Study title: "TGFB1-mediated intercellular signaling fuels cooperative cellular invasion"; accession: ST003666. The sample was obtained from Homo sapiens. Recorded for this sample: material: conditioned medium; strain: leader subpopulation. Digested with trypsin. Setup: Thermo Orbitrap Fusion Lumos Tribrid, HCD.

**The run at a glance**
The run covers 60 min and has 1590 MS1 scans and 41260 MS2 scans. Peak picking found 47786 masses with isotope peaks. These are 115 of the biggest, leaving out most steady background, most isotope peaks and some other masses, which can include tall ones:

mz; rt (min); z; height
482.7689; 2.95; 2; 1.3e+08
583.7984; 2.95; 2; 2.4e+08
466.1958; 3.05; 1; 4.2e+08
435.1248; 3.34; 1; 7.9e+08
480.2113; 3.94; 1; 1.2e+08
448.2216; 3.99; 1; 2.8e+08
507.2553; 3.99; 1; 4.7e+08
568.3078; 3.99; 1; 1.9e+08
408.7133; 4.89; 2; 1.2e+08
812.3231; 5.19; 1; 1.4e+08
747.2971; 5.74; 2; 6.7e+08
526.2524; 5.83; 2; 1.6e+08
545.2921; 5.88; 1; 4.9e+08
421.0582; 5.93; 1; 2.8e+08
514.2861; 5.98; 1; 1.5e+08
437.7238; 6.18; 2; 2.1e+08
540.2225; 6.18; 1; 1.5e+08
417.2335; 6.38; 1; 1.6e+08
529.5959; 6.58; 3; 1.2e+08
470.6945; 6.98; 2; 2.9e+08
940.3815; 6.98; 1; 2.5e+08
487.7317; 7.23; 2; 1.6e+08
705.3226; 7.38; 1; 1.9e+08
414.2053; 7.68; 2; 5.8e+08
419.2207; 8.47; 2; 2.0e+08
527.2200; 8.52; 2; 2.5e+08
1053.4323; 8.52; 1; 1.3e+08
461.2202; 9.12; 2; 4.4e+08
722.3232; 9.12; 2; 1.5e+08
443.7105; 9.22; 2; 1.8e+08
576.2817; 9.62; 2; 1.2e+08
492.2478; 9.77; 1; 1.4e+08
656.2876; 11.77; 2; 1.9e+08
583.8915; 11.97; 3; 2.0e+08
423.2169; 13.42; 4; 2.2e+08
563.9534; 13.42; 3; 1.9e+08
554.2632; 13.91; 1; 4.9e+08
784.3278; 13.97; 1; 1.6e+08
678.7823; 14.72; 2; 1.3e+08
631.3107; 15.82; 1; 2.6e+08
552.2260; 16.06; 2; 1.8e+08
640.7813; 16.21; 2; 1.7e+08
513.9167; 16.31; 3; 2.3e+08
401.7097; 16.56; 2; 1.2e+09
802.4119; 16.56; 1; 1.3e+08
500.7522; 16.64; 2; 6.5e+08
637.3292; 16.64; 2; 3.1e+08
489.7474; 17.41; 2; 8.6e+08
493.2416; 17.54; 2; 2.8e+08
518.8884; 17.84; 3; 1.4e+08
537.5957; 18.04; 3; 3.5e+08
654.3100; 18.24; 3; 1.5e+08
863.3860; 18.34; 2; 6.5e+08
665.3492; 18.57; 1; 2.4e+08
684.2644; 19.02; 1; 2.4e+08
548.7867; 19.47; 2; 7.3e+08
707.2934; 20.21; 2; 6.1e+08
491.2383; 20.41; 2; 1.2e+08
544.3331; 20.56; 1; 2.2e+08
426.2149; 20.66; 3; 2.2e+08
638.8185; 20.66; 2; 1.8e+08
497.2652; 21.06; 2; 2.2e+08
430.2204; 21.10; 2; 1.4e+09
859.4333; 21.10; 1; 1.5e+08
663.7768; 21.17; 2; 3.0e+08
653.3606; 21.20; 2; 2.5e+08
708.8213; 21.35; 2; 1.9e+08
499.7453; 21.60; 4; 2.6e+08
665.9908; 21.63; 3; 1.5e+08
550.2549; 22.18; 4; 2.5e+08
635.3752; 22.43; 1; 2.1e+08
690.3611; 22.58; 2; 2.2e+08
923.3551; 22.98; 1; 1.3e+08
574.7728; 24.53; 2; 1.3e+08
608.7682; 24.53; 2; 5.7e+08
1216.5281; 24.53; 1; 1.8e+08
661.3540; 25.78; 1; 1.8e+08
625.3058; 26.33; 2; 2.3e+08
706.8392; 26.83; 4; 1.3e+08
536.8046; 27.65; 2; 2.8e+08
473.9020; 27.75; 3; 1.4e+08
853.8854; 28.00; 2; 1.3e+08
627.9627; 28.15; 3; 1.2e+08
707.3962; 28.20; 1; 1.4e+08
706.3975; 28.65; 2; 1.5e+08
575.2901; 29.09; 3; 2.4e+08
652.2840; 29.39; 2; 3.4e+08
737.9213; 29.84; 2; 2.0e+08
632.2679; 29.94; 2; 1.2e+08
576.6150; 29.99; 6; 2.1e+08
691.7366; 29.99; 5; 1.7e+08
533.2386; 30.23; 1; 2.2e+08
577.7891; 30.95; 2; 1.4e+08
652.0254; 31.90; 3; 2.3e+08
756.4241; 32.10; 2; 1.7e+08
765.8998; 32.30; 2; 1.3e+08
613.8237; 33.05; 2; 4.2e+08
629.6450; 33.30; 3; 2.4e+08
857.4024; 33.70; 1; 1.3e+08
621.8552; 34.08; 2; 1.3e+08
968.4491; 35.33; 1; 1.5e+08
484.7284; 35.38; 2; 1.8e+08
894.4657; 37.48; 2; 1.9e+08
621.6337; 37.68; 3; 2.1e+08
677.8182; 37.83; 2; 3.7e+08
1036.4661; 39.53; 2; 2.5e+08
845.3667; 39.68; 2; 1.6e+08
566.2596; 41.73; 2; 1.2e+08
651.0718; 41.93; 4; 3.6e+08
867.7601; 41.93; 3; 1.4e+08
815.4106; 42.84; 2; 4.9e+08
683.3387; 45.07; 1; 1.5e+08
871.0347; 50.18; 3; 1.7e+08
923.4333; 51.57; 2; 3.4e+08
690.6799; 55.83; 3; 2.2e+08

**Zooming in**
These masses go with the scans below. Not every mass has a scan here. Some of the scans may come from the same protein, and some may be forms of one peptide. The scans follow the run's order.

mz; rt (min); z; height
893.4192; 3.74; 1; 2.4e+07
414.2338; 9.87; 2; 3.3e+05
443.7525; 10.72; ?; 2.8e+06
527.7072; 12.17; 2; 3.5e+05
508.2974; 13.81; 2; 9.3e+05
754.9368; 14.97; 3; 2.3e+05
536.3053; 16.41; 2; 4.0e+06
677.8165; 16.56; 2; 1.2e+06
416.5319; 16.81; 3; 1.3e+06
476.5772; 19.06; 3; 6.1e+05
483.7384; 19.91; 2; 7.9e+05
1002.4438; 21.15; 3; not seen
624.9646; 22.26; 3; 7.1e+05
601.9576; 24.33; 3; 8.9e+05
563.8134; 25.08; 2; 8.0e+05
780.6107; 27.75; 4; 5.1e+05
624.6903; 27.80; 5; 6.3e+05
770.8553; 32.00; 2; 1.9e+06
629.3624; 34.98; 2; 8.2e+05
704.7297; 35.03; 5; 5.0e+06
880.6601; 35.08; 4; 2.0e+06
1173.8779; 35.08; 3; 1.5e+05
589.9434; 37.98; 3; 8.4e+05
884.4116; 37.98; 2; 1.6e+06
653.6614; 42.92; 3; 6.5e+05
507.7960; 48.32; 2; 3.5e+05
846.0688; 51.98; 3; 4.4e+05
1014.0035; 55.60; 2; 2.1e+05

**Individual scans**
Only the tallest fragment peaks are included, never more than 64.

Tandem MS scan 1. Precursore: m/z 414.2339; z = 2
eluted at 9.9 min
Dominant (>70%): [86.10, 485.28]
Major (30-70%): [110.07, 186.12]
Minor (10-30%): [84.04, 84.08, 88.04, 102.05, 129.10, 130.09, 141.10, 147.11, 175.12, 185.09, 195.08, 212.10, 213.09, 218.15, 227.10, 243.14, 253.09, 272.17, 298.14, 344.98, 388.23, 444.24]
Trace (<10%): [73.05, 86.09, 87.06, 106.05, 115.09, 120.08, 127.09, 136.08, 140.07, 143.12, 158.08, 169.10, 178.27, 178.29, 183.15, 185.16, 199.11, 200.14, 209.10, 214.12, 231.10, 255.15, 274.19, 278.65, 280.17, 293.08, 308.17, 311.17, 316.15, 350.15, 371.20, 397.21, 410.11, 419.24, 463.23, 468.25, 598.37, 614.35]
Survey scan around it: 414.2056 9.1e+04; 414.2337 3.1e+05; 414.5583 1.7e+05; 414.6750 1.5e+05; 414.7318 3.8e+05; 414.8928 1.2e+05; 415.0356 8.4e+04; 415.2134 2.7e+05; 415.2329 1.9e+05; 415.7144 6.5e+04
Assignment: NVGLPEAK
Confidence in the match: 0.45
Other candidates: none
Matched peaks:
ion	m/z
imm(E-18)	84.04
imm(K-17)	84.08
imm(L/I)	86.10
a1	87.06
imm(E)	102.05
y1-18	129.10
y1-17	130.09
y1	147.11
a2	186.12
y2-18	200.14
b2	214.12
y2	218.15
a3	243.14
internal-PEA	298.14
internal-GLPE	397.21
y4	444.24
y6	614.35

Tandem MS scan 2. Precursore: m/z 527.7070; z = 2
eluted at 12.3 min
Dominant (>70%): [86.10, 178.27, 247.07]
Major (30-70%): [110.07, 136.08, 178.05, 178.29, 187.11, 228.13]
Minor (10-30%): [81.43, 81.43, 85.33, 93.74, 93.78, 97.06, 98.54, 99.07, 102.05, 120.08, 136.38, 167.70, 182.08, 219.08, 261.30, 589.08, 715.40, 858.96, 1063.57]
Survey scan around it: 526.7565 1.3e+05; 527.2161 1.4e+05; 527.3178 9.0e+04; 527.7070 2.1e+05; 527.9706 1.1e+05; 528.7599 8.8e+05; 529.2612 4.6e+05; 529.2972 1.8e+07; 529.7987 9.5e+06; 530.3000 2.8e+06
Assignment: not identified

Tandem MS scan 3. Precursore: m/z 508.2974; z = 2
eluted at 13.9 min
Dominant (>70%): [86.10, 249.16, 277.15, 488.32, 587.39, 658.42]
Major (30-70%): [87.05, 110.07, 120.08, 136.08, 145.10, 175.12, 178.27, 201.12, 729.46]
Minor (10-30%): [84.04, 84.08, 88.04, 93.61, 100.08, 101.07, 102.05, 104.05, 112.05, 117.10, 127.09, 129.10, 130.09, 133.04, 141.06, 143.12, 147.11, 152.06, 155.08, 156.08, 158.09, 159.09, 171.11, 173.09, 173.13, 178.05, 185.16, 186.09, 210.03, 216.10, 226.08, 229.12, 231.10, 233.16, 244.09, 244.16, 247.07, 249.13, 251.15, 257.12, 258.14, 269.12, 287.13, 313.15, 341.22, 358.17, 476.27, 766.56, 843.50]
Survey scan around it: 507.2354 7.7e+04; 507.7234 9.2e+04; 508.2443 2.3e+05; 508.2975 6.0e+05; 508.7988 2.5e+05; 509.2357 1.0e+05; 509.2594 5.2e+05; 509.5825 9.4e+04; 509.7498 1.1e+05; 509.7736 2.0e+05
Assignment: ATNAAVTVLR
Confidence in the match: 0.99
Other candidates: none
Matched peaks:
ion	m/z
imm(L/I)	86.10
imm(N)	87.05
a2	145.10
b2-18	155.08
y1-17	158.09
b2	173.09
y1	175.12
internal-NAA	257.12
b3-18	269.12
b3	287.13
b4	358.17
y4	488.32
y5	587.39
y6	658.42
y7	729.46
y8	843.50

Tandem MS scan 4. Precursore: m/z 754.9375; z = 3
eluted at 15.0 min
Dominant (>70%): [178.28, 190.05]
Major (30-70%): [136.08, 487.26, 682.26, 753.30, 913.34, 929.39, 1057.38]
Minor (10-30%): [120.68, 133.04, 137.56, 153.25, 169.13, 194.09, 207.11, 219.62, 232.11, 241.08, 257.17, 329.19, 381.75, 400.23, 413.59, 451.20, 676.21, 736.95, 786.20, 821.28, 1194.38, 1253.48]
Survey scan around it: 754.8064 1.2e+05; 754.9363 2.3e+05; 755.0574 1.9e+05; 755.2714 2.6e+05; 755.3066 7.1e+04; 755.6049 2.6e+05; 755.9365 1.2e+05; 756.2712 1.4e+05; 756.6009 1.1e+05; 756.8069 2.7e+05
Assignment: [Acetyl]-M[Oxidation]DPNC[Carbamidomethyl]SC[Carbamidomethyl]SPVGSC[Carbamidomethyl]AC[Carbamidomethyl]AGSC[Carbamidomethyl]K
Confidence in the match: 0.90
Other candidates: none
Matched peaks:
ion	m/z
imm(C(cam))	133.04
b1	190.05
b2-64	241.08
y4	451.20
b5	676.21
y6	682.26
y7	753.30
y8	913.34
y10	1057.38
y12	1253.48

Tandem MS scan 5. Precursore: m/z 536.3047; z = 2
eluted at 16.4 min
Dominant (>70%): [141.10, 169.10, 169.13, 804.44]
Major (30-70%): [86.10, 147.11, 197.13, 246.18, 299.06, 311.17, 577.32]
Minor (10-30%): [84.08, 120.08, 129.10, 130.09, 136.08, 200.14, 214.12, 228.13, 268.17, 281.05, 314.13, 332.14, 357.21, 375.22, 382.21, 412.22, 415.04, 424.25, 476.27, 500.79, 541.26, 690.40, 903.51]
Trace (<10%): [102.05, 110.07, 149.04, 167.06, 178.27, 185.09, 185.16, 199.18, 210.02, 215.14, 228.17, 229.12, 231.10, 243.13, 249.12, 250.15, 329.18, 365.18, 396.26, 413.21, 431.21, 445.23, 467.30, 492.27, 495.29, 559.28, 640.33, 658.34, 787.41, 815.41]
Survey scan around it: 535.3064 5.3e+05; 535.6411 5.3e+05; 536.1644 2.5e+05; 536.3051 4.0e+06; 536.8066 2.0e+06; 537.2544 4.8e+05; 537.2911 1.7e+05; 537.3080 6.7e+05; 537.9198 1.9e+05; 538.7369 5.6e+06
Assignment: APVNITTEVK
Confidence in the match: 0.99
Other candidates: none
Matched peaks:
ion	m/z
imm(K-17)	84.08
imm(L/I)	86.10
imm(E)	102.05
y1-18	129.10
y1-17	130.09
a2	141.10
y1	147.11
b2	169.10
internal-PV-28	169.13
internal-PV	197.13
internal-NI-28	200.14
internal-VN	214.12
internal-IT	215.14
internal-NI	228.13
y2-18	228.17
internal-EV	229.12
internal-TE	231.10
y2	246.18
b3-18	250.15
b3	268.17
internal-PVN	311.17
internal-TTE-18	314.13
internal-NIT	329.18
internal-TTE	332.14
y3-18	357.21
b4-17	365.18
y3	375.22
b4	382.21
internal-PVNI	424.25
internal-TTEV	431.21
internal-ITTE	445.23
a5	467.30
y4	476.27
y9-17(2+)	492.27
b5	495.29
y9(2+)	500.79
y5	577.32
y6	690.40
y7-17	787.41
y7	804.44
y8	903.51

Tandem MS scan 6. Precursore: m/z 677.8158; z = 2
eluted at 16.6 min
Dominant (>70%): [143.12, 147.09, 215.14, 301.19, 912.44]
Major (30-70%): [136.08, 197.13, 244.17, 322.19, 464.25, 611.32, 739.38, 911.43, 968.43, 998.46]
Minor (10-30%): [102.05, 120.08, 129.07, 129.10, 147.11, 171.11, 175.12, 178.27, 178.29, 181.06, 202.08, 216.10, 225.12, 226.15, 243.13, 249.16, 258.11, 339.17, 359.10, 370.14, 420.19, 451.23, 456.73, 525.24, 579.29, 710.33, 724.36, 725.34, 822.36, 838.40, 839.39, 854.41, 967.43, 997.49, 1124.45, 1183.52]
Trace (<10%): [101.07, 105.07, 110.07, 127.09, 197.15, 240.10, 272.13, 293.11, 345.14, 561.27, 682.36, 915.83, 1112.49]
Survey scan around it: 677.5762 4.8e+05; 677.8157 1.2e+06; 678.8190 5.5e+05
Assignment: ELNSGDGAFYGPK
Confidence in the match: 0.99
Other candidates: none
Matched peaks:
ion	m/z
internal-GA-28	101.07
a1	102.05
imm(F)	120.08
internal-GA	129.07
y1-18	129.10
imm(Y)	136.08
y1	147.11
internal-NS	202.08
a2	215.14
b2-18	225.12
y2-18	226.15
b2	243.13
y2	244.17
y3	301.19
b3-18	339.17
y4	464.25
y5	611.32
y6	682.36
y7	739.38
y8	854.41
y9	911.43
y10	998.46
y11	1112.49

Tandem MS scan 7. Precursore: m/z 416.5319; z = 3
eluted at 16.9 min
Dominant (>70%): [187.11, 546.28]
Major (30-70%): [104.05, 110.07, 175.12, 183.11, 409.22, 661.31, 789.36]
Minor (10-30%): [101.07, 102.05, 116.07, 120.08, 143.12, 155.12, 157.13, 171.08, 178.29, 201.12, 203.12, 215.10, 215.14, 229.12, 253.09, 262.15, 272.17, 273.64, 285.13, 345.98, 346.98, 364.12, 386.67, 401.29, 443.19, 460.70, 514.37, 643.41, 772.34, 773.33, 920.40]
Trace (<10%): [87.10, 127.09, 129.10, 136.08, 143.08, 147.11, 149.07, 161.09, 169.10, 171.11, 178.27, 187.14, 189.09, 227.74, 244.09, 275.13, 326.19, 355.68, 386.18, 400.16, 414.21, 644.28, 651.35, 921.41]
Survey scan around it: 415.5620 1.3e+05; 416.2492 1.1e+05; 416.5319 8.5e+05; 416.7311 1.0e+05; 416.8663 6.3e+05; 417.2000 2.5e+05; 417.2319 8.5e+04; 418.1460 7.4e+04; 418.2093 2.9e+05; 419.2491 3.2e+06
Assignment: LDVMQDHFSR
Confidence in the match: 0.99
Other candidates: none
Matched peaks:
ion	m/z
imm(Q)	101.07
imm(M)	104.05
imm(H)	110.07
imm(F)	120.08
y1	175.12
internal-DV-28	187.11
a2	201.12
internal-DV	215.10
b2	229.12
internal-QD	244.09
internal-DH	253.09
y2	262.15
y4(2+)	273.64
internal-HF	285.13
y6-18(2+)	386.18
y6-17(2+)	386.67
internal-DHF	400.16
y3	409.22
y7(2+)	460.70
y4	546.28
y5-17	644.28
y5	661.31
y6-17	772.34
y6	789.36
y7	920.40

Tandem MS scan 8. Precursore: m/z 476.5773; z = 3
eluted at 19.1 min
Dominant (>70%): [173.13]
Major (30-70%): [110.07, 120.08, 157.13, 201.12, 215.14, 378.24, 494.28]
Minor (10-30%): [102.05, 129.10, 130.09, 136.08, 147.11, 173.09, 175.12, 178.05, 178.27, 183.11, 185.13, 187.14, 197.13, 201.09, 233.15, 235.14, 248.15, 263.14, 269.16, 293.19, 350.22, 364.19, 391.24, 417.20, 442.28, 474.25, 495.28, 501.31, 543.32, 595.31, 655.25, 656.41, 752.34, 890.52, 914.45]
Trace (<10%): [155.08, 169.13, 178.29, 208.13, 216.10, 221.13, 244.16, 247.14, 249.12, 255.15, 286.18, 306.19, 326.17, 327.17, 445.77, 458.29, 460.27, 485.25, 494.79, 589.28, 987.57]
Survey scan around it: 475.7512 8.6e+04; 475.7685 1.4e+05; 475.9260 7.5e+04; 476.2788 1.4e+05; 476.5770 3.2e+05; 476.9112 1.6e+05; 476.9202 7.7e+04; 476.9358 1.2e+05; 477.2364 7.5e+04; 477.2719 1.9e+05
Assignment: SIIAEGEMHEAIK
Confidence in the match: 0.65
Other candidates: none
Matched peaks:
ion	m/z
imm(E)	102.05
imm(H)	110.07
y1-18	129.10
y1-17	130.09
y1	147.11
a2	173.13
b2-18	183.11
b2	201.12
y4	460.27
y8	914.45

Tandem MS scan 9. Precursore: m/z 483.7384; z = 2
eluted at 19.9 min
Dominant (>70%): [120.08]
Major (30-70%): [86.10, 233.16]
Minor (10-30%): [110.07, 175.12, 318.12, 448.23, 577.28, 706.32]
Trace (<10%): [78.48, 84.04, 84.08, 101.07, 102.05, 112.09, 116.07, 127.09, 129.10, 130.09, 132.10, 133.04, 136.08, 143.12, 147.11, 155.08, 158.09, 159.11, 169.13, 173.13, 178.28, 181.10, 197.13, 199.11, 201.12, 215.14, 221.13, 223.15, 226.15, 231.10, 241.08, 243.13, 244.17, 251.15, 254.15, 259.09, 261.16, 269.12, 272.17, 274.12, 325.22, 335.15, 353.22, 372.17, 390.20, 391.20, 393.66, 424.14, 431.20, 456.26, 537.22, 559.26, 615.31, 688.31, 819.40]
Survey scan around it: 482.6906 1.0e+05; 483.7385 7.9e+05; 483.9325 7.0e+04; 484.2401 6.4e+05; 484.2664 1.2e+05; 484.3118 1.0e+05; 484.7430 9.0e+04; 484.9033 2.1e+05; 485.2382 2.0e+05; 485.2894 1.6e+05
Assignment: FLEELC[Carbamidomethyl]R
Confidence in the match: 0.99
Other candidates: none
Matched peaks:
ion	m/z
imm(E-18)	84.04
imm(L/I)	86.10
imm(E)	102.05
imm(R-17)	112.09
imm(F)	120.08
imm(C(cam))	133.04
y1-17	158.09
y1	175.12
internal-LE-28	215.14
internal-EE-28	231.10
a2	233.16
internal-EE-18	241.08
internal-LE	243.13
internal-EE	259.09
b2	261.16
internal-LC[Carbamidomethyl]	274.12
y2-17	318.12
y2	335.15
internal-LEE	372.17
b3	390.20
y3-17	431.20
y3	448.23
y4-18	559.26
y4	577.28
y5-18	688.31
y5	706.32
y6	819.40

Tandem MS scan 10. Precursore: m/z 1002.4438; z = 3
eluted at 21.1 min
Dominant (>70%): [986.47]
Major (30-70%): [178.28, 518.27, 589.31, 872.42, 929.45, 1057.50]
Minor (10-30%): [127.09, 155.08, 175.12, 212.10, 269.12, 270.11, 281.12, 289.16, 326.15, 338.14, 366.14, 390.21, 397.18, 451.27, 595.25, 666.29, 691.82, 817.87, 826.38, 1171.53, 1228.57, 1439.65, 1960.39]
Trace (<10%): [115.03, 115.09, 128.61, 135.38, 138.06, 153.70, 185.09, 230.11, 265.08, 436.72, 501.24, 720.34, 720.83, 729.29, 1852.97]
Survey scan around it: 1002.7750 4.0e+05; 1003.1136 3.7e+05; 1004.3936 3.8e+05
Assignment: GTGGSTGDADGPGGPGIPDGPGGNAGGPGEAGATGGR
Confidence in the match: 0.90
Other candidates: none
Matched peaks:
ion	m/z
internal-GP-28	127.09
internal-GP	155.08
y1	175.12
internal-GPG	212.10
internal-GAT	230.11
internal-GPGG	269.12
internal-DGP	270.11
y3	289.16
internal-PGGN	326.15
y4	390.21
internal-PGGNA	397.18
y10(2+)	436.72
y6-17	501.24
y6	518.27
y7	589.31
y17(2+)	691.82
y18(2+)	720.34
y20-17(2+)	817.87
y20(2+)	826.38
y10	872.42
y11	929.45
y12	986.47
y13	1057.50
y14	1171.53
y15	1228.57
y18	1439.65

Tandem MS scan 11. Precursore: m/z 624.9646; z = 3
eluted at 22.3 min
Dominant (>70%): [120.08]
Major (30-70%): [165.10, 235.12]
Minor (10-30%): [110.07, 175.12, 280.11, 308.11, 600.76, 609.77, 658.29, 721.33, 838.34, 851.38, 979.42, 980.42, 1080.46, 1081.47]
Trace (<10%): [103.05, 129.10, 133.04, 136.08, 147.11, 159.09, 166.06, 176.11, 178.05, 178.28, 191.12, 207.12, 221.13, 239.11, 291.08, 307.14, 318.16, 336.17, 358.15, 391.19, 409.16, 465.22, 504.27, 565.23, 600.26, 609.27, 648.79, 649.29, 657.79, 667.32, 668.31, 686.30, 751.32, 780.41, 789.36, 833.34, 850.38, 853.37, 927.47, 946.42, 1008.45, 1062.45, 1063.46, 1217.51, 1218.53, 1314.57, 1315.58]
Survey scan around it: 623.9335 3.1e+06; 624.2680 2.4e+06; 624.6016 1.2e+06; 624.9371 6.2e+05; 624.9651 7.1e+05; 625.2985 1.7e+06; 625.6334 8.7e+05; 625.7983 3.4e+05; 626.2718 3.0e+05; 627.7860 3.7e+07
Assignment: KPSDEEM[Oxidation]LFIYGHYK
Confidence in the match: 0.85
Other candidates: none
Matched peaks:
ion	m/z
imm(H)	110.07
imm(F)	120.08
y1-18	129.10
imm(Y)	136.08
y1	147.11
internal-YGH	358.15
y5	667.32
b6	686.30
y6	780.41
b7	833.34
y7	927.47
b8	946.42

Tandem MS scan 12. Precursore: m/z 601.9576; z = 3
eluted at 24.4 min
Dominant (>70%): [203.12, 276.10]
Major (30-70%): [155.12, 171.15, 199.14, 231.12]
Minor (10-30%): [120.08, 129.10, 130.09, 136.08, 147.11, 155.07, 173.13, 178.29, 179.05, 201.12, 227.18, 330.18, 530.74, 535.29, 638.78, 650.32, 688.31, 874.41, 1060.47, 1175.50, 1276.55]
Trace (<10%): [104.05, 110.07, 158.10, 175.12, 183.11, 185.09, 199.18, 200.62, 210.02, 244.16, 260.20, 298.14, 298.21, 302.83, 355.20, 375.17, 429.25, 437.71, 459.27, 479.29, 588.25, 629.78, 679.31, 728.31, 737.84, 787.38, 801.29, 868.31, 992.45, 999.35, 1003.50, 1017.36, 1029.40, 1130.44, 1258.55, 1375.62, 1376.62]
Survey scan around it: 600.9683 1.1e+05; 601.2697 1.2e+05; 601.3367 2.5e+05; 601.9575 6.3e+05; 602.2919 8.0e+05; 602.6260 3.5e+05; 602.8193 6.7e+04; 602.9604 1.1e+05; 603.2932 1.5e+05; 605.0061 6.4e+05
Assignment: VMVVVTDGESHDGSMLK
Confidence in the match: 0.99
Other candidates: none
Matched peaks:
ion	m/z
imm(M)	104.05
imm(H)	110.07
y1-18	129.10
y1-17	130.09
y1	147.11
internal-VV-28	171.15
internal-VT-28	173.13
internal-VT-18	183.11
internal-VV	199.14
internal-VT	201.12
a2	203.12
b2	231.12
y2	260.20
internal-GSM	276.10
internal-VVV	298.21
b3	330.18
b4	429.25
y8(2+)	437.71
y10(2+)	530.74
y5	535.29
y11(2+)	588.25
y12-18(2+)	629.78
y12(2+)	638.78
y6	650.32
y13-18(2+)	679.31
y13(2+)	688.31
y14(2+)	737.84
y7	787.38
y8	874.41
y10	1060.47
y11	1175.50
y12-18	1258.55
y12	1276.55
y13	1375.62
y13 isotope	1376.62

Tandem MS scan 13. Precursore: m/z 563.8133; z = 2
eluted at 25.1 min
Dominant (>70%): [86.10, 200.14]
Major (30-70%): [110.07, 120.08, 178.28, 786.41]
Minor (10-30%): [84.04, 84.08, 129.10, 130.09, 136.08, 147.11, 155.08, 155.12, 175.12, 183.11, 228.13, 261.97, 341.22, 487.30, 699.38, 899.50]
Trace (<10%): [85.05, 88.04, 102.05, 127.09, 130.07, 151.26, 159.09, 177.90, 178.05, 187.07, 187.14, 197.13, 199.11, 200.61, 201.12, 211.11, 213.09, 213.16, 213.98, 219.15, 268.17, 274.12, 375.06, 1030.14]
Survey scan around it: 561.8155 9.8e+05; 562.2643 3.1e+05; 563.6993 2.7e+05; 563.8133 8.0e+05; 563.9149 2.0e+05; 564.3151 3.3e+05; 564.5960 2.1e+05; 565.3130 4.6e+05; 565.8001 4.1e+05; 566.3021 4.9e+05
Assignment: NLLSPDNVVR
Confidence in the match: 0.99
Other candidates: none
Matched peaks:
ion	m/z
imm(L/I)	86.10
imm(D)	88.04
y1	175.12
internal-LS-18	183.11
a2	200.14
internal-LS	201.12
b2-17	211.11
internal-PD	213.09
b2	228.13
b3	341.22
y4	487.30
y6	699.38
y7	786.41
y8	899.50

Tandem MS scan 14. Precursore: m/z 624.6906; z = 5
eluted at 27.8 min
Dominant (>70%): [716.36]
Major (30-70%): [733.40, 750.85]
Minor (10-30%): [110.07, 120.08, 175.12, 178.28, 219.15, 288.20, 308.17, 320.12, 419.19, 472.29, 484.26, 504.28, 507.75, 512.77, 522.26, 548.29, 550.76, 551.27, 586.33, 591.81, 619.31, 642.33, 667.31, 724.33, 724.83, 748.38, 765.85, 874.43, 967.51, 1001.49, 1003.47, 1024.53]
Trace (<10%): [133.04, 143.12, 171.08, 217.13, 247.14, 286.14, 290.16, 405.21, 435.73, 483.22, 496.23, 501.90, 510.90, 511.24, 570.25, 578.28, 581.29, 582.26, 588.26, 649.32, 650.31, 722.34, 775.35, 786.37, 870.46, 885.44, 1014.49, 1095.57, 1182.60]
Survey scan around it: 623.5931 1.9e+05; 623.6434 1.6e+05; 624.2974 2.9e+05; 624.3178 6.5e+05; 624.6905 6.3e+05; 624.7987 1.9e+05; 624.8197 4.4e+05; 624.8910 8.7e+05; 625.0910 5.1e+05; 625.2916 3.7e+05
Assignment: GLHGFHVHEFGDNTAGC[Carbamidomethyl]TSAGPHFNPLSR
Confidence in the match: 0.99
Other candidates: none
Matched peaks:
ion	m/z
imm(H)	110.07
imm(F)	120.08
imm(C(cam))	133.04
a2	143.12
y1	175.12
b3-18	290.16
b3	308.17
internal-FGD	320.12
y7(2+)	435.73
y4	472.29
b13(3+)	483.22
y8(2+)	484.26
internal-PHFN	496.23
b9(2+)	507.75
y9(2+)	512.77
y10(2+)	548.29
b10(2+)	581.29
y5	586.33
y11(2+)	591.81
y12(2+)	642.33
b6	649.32
b12(2+)	667.31
y13(2+)	722.34
b13(2+)	724.33
b13(2+) isotope	724.83
y6	733.40
b7	748.38
y14(2+)	750.85
b14-18(2+)	765.85
y15(2+)	786.37
y7	870.46
b8	885.44
y8	967.51
b9	1014.49
y9	1024.53
y10	1095.57
y11	1182.60

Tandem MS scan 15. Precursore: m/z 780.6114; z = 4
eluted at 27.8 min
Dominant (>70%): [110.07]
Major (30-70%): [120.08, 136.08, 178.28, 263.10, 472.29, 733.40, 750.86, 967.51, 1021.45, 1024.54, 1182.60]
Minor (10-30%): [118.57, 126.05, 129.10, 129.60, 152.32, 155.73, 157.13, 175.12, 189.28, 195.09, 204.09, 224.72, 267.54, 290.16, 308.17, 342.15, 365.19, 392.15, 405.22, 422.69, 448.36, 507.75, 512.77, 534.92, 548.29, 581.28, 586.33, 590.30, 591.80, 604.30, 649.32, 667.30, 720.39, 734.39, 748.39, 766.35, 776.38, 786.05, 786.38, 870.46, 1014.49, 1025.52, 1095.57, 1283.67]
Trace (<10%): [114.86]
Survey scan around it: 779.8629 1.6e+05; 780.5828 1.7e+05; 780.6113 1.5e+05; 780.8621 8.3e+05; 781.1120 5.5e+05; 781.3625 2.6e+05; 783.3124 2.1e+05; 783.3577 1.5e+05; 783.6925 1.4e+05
Same neutral mass as scan 14, at another charge and at about the same time. Shared peaks include scan 14's y9, y9(2+), y10, y10(2+), y11, y11(2+), y14(2+) and y15(2+).
Assignment: GLHGFHVHEFGDNTAGC[Carbamidomethyl]TSAGPHFNPLSR
Confidence in the match: 0.99
Other candidates: none
Matched peaks:
ion	m/z
imm(H)	110.07
imm(F)	120.08
y1	175.12
internal-HG	195.09
b3-18	290.16
b3	308.17
internal-HGF	342.15
b4	365.19
y4	472.29
b9(2+)	507.75
y9(2+)	512.77
y10(2+)	548.29
b10(2+)	581.28
y5	586.33
y11(2+)	591.80
b6	649.32
b12(2+)	667.30
a7	720.39
y6	733.40
b7	748.39
y14(2+)	750.86
y28(4+)	766.35
y15(2+)	786.38
y7	870.46
y8	967.51
b9	1014.49
y9	1024.54
y10	1095.57
y11	1182.60

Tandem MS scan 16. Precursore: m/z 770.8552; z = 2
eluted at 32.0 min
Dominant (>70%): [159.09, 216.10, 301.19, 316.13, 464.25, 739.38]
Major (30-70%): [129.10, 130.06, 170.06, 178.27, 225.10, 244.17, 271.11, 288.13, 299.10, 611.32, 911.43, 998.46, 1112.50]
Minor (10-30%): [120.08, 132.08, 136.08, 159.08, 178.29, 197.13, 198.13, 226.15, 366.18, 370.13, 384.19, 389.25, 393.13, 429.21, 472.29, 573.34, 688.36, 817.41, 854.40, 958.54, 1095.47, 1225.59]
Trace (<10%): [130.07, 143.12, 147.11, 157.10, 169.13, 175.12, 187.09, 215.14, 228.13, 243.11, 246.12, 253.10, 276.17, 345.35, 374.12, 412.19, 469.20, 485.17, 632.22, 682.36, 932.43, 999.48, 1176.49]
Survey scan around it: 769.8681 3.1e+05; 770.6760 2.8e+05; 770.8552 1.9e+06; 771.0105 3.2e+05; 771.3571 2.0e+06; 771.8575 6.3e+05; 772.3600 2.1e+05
Relative to scan 6, this peptide measures about 186.08 Da heavier. The peaks in common include that scan's y4, y5, y6, y7, y8, y9, y10 and y11. Moved by the same mass: scan 6's b2 to 429.21 (b3 here).
Assignment: WELNSGDGAFYGPK
Confidence in the match: 0.99
Other candidates: none
Matched peaks:
ion	m/z
imm(F)	120.08
y1-18	129.10
imm(Y)	136.08
y1	147.11
imm(W)	159.09
y2-18	226.15
y2	244.17
a2	288.13
y3	301.19
b2	316.13
b3	429.21
y4	464.25
y5	611.32
y6	682.36
y7	739.38
y8	854.40
y9	911.43
y10	998.46
y11-17	1095.47
y11	1112.50
y12	1225.59

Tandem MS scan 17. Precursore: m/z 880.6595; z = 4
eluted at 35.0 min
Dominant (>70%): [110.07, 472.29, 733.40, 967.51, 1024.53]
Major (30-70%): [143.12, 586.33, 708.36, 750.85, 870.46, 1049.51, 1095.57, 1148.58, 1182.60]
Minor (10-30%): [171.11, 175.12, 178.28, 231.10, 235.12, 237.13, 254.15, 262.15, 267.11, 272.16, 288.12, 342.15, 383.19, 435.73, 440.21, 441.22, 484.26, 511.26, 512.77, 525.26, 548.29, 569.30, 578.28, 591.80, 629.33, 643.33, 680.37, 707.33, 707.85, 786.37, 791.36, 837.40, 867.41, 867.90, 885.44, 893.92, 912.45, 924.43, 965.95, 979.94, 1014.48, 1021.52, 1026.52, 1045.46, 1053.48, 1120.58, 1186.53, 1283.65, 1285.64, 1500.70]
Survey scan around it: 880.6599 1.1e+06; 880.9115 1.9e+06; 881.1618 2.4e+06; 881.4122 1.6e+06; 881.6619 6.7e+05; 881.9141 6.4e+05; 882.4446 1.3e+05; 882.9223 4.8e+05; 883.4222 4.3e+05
Relative to scan 14, this peptide measures about 400.19 Da heavier. Recurring here: that scan's y9, y9(2+), y10, y10(2+), y11, y11(2+), y14(2+) and y15(2+). Shifted by that mass, divided by the ion's charge: scan 14's b6 to 1049.51 (b10 here), b7 to 1148.58 (b11 here), b8 to 1285.64 (b12 here), b9(2+) to 707.85 (b13(2+) here), b12(2+) to 867.41 (b16(2+) here).
Assignment: GLTEGLHGFHVHEFGDNTAGC[Carbamidomethyl]TSAGPHFNPLSR
Confidence in the match: 0.99
Other candidates: none
Matched peaks:
ion	m/z
imm(H)	110.07
a2	143.12
b2	171.11
y1	175.12
internal-TE	231.10
internal-PH	235.12
internal-HV	237.13
b3-18	254.15
y2	262.15
internal-HE	267.11
b3	272.16
internal-TEG	288.12
internal-HGF	342.15
y7(2+)	435.73
b5-18	440.21
internal-GFHV	441.22
y4	472.29
y8(2+)	484.26
y9(2+)	512.77
b10(2+)	525.26
y10(2+)	548.29
y5-17	569.30
y5	586.33
y11(2+)	591.80
b12(2+)	643.33
b13(2+)	707.85
y6	733.40
y14(2+)	750.85
y15(2+)	786.37
y22(3+)	791.36
b16(2+)	867.41
y7	870.46
y17(2+)	893.92
b9	912.45
b17(2+)	924.43
b18-18(2+)	965.95
y8	967.51
y19(2+)	979.94
a10	1021.52
y9	1024.53
b10	1049.51
y20(2+)	1053.48
y10	1095.57
a11	1120.58
b11	1148.58
y11	1182.60
y22(2+)	1186.53
y12	1283.65
b12	1285.64
y14	1500.70

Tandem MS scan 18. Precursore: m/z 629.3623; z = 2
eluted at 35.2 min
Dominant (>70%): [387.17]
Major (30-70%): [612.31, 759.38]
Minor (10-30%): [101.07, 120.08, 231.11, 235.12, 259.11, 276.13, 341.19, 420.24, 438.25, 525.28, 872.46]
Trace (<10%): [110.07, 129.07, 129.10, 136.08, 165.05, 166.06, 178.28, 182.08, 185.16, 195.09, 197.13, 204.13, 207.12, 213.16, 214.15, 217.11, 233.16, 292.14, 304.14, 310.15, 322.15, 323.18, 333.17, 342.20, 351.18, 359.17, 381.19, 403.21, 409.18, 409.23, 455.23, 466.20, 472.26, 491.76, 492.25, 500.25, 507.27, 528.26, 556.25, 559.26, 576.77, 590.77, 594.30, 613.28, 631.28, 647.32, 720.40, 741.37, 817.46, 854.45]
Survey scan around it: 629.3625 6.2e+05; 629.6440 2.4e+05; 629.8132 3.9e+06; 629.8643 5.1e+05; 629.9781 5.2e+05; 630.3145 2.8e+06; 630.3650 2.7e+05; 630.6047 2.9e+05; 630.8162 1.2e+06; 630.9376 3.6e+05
Assignment: VLEVPPVVYSR
Confidence in the match: 0.90
Other candidates: none
Matched peaks:
ion	m/z
imm(Y)	136.08
a2	185.16
b2	213.16
b3	342.20
y7(2+)	409.23
y6	720.40
y7	817.46

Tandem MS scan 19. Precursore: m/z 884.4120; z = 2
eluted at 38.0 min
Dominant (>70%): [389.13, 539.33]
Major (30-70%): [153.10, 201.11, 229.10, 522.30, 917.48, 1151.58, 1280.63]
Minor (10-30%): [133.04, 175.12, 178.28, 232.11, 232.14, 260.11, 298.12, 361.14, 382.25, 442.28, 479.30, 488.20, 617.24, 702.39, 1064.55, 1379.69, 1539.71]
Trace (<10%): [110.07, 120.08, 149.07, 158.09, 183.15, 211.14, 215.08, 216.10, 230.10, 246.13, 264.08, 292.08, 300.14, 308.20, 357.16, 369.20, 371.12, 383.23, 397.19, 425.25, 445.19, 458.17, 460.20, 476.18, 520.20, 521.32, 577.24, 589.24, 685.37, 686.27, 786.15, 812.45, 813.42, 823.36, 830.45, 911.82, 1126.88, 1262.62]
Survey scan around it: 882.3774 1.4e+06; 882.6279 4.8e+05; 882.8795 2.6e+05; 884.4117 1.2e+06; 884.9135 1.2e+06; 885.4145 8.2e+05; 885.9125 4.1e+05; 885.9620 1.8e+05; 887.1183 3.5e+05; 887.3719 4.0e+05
Assignment: PMC[Carbamidomethyl]VESFSQYPPLGR
Confidence in the match: 0.99
Other candidates: none
Matched peaks:
ion	m/z
imm(F)	120.08
imm(C(cam))	133.04
y1-17	158.09
y1	175.12
internal-PL-28	183.15
a2	201.11
internal-PL	211.14
internal-SQ	216.10
b2	229.10
internal-C[Carbamidomethyl]V-28	232.11
y2	232.14
internal-C[Carbamidomethyl]V	260.11
internal-MC[Carbamidomethyl]-28	264.08
internal-MC[Carbamidomethyl]	292.08
internal-PPL	308.20
a3	361.14
b3-18	371.12
b3	389.13
y4-17	425.25
y4	442.28
a4	460.20
b4	488.20
y5-17	522.30
y5	539.33
b5	617.24
y6-17	685.37
b6-18	686.27
y6	702.39
y7-17	813.42
y7	830.45
y8	917.48
y9	1064.55
y10	1151.58
y11-18	1262.62
y11	1280.63
y12	1379.69

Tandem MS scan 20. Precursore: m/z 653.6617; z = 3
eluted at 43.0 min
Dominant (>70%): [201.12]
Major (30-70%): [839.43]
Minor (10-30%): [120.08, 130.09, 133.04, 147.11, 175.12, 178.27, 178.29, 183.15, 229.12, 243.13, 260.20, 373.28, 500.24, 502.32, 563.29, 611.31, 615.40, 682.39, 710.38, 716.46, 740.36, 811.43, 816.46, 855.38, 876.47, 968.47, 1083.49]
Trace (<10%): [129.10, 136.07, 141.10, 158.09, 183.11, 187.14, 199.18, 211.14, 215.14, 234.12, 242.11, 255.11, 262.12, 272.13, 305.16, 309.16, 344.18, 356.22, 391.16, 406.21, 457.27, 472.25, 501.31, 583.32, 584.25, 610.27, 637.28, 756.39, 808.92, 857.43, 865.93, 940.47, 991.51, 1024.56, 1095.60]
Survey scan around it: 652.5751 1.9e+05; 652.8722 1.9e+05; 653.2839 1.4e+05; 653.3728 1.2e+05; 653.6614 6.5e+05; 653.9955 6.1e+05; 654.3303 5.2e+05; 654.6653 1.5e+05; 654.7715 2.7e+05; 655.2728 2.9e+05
Assignment: DLDRPLEEDC[Carbamidomethyl]TLELLK
Confidence in the match: 0.99
Other candidates: none
Matched peaks:
ion	m/z
y1-18	129.10
y1-17	130.09
imm(C(cam))	133.04
y1	147.11
internal-PL-28	183.15
y3(2+)	187.14
a2	201.12
internal-PL	211.14
internal-TL	215.14
b2	229.12
b4-17(2+)	242.11
internal-LE	243.13
y2	260.20
internal-DR	272.13
internal-TLE	344.18
internal-LEL	356.22
y3	373.28
a4	472.25
b4	500.24
y4	502.32
y5	615.40
a6	682.39
b6	710.38
y6	716.46
a7	811.43
b7	839.43
y14(2+)	865.93
a8	940.47
b8	968.47
y8	991.51
b9	1083.49

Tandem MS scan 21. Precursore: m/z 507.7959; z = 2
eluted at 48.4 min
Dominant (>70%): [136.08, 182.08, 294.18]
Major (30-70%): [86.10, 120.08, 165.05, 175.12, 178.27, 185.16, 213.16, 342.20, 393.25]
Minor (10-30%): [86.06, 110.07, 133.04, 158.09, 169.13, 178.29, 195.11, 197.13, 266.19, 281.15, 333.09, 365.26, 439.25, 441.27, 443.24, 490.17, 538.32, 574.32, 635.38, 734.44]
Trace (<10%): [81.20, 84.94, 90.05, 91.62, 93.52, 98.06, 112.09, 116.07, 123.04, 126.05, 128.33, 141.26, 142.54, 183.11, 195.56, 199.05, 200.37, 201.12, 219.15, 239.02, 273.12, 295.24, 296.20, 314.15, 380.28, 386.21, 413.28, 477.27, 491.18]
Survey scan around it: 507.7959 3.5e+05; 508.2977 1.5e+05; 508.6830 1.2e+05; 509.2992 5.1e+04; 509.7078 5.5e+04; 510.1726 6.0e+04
Compared with scan 18, this peptide measures about 243.13 Da lighter. The peaks in common include that scan's b2 and b3. Moved by the same mass: that scan's y6 to 477.27 (y4 here), y7 to 574.32 (y5 here).
Assignment: VLEVPPVVY
Confidence in the match: 0.99
Other candidates: none
Matched peaks:
ion	m/z
imm(L/I)	86.10
imm(Y)	136.08
y1	182.08
a2	185.16
b2	213.16
y2	281.15
internal-VPP	294.18
internal-PVV	296.20
b3	342.20
internal-VPPV	393.25
a4	413.28
internal-LEVP	439.25
b4	441.27
y4	477.27
b5	538.32
y5	574.32
b6	635.38
b7	734.44

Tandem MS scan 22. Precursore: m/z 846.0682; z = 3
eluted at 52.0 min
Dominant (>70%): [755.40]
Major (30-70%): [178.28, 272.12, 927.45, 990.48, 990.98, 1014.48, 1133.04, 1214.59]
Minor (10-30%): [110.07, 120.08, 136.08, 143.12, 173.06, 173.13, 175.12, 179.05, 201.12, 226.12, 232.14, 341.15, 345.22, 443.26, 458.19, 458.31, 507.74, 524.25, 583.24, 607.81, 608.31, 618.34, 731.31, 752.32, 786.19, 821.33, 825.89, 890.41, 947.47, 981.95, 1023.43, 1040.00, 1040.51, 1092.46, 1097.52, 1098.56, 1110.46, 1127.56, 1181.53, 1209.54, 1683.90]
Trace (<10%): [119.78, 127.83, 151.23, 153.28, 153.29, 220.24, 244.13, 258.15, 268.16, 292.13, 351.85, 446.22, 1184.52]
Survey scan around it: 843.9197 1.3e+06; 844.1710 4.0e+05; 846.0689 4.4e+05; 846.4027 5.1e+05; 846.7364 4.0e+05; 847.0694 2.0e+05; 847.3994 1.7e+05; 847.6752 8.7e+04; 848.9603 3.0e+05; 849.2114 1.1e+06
Assignment: DGVADVSIEDSVISLSGDHC[Carbamidomethyl]IIGR with a sodium ion in place of a proton (+21.982 Da) (unlocalised)
Confidence in the match: 0.90
Other candidates: none
Matched peaks:
ion	m/z
imm(H)	110.07
b2	173.06
internal-SI-28	173.13
y1	175.12
internal-SI	201.12
y2	232.14
a3	244.13
internal-LSG	258.15
b3	272.12
y3	345.22
b5	458.19
y4	458.31
y9(2+)	507.74
y11(2+)	607.81
y11(2+) isotope	608.31
y5	618.34
y6	755.40
y15(2+)	825.89
y16(2+)	890.41
y8	927.45
y18-17(2+)	981.95
y18(2+)	990.48
y18(2+) isotope	990.98
y9	1014.48
b10	1023.43
y19(2+)	1040.00
b11-18	1092.46
y20(2+)	1097.52
b11	1110.46
y10	1127.56
y21(2+)	1133.04
b23(2+)	1181.53
b12	1209.54
y11	1214.59

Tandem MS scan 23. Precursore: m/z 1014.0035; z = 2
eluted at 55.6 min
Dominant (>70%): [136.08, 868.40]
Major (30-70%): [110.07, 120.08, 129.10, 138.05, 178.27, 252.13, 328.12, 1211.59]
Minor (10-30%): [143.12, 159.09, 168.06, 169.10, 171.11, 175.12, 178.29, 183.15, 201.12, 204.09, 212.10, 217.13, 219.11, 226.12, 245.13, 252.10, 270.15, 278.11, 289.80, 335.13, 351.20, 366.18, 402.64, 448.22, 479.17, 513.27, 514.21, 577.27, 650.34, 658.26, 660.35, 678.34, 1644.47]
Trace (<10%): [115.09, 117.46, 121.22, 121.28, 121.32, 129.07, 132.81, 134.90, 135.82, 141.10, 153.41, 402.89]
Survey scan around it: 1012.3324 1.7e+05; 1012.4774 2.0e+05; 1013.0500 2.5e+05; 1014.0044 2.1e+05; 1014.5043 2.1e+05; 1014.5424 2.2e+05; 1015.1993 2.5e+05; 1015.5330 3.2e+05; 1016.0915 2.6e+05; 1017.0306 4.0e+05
Assignment: IGYNPATVPFVPISGWHGD
Confidence in the match: 0.90
Other candidates: none
Matched peaks:
ion	m/z
imm(H)	110.07
imm(F)	120.08
imm(Y)	136.08
internal-PA-28	141.10
a2	143.12
imm(W)	159.09
internal-PA	169.10
b2	171.11
internal-TV	201.12
internal-NP	212.10
internal-PF-28	217.13
internal-PF	245.13
internal-PAT-18	252.13
internal-PAT	270.15
internal-YN	278.11
y3	328.12
internal-GYN	335.13
b4	448.22
y4	514.21
y6	658.26
y8	868.40
y11	1211.59

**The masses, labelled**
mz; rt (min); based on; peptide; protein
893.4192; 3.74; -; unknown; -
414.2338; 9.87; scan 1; NVGLPEAK (only a guess); ITGA2, if the peptide is right
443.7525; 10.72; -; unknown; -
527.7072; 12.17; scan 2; unknown; -
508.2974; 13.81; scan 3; ATNAAVTVLR; CCT8
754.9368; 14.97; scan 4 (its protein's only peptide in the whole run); [Acetyl]-M[Oxidation]DPNC[Carbamidomethyl]SC[Carbamidomethyl]SPVGSC[Carbamidomethyl]AC[Carbamidomethyl]AGSC[Carbamidomethyl]K; MT1X (rests on one peptide)
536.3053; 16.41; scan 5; APVNITTEVK; EEF1A2
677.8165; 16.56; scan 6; ELNSGDGAFYGPK; TARS1
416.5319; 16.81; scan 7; LDVMQDHFSR; CLU
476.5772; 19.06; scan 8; SIIAEGEMHEAIK (uncertain); IPO5, if the peptide is right
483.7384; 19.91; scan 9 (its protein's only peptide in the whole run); FLEELC[Carbamidomethyl]R; KCNK18 (rests on one peptide)
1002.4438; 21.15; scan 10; GTGGSTGDADGPGGPGIPDGPGGNAGGPGEAGATGGR; CTAG1A (or a close relative)
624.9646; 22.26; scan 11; KPSDEEM[Oxidation]LFIYGHYK; DBI
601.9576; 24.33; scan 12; VMVVVTDGESHDGSMLK; ITGA2
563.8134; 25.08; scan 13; NLLSPDNVVR; IPO5
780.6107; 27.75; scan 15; GLHGFHVHEFGDNTAGC[Carbamidomethyl]TSAGPHFNPLSR; SOD1
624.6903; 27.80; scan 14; GLHGFHVHEFGDNTAGC[Carbamidomethyl]TSAGPHFNPLSR; SOD1
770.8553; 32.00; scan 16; WELNSGDGAFYGPK; TARS1
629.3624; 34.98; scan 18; VLEVPPVVYSR; ACOT7
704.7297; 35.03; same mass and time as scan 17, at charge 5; GLTEGLHGFHVHEFGDNTAGC[Carbamidomethyl]TSAGPHFNPLSR; SOD1
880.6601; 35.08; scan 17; GLTEGLHGFHVHEFGDNTAGC[Carbamidomethyl]TSAGPHFNPLSR; SOD1
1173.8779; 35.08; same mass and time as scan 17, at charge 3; GLTEGLHGFHVHEFGDNTAGC[Carbamidomethyl]TSAGPHFNPLSR; SOD1
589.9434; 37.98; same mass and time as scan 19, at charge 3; PMC[Carbamidomethyl]VESFSQYPPLGR; EEF1A2
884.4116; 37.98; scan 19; PMC[Carbamidomethyl]VESFSQYPPLGR; EEF1A2
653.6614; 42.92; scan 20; DLDRPLEEDC[Carbamidomethyl]TLELLK; TARS1
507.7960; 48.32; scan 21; VLEVPPVVY; ACOT7
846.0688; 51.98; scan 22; DGVADVSIEDSVISLSGDHC[Carbamidomethyl]IIGR with a sodium ion in place of a proton (+21.982 Da); the site is not settled; SOD1
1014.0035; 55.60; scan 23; IGYNPATVPFVPISGWHGD; EEF1A2

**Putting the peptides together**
- Scans 5, 19 and 23: 3 peptides of Elongation factor 1-alpha 2 (EEF1A2, Q05639). These scans cover residues 181-199, 281-290 and 409-423 of its 463 residues.
- Scans 6, 16 and 20: 3 peptides of Threonine--tRNA ligase 1, cytoplasmic (TARS1, P26639). These scans cover residues 128-143 and 530-543 of its 723 residues.
- Scans 14, 15, 17 and 22: 3 peptides of Superoxide dismutase [Cu-Zn] (SOD1, P00441). These scans cover residues 38-70 and 93-116 of its 154 residues.
- Scans 18 and 21: 2 peptides of Cytosolic acyl coenzyme A thioester hydrolase (ACOT7, O00154). These scans cover residues 173-183 of its 380 residues.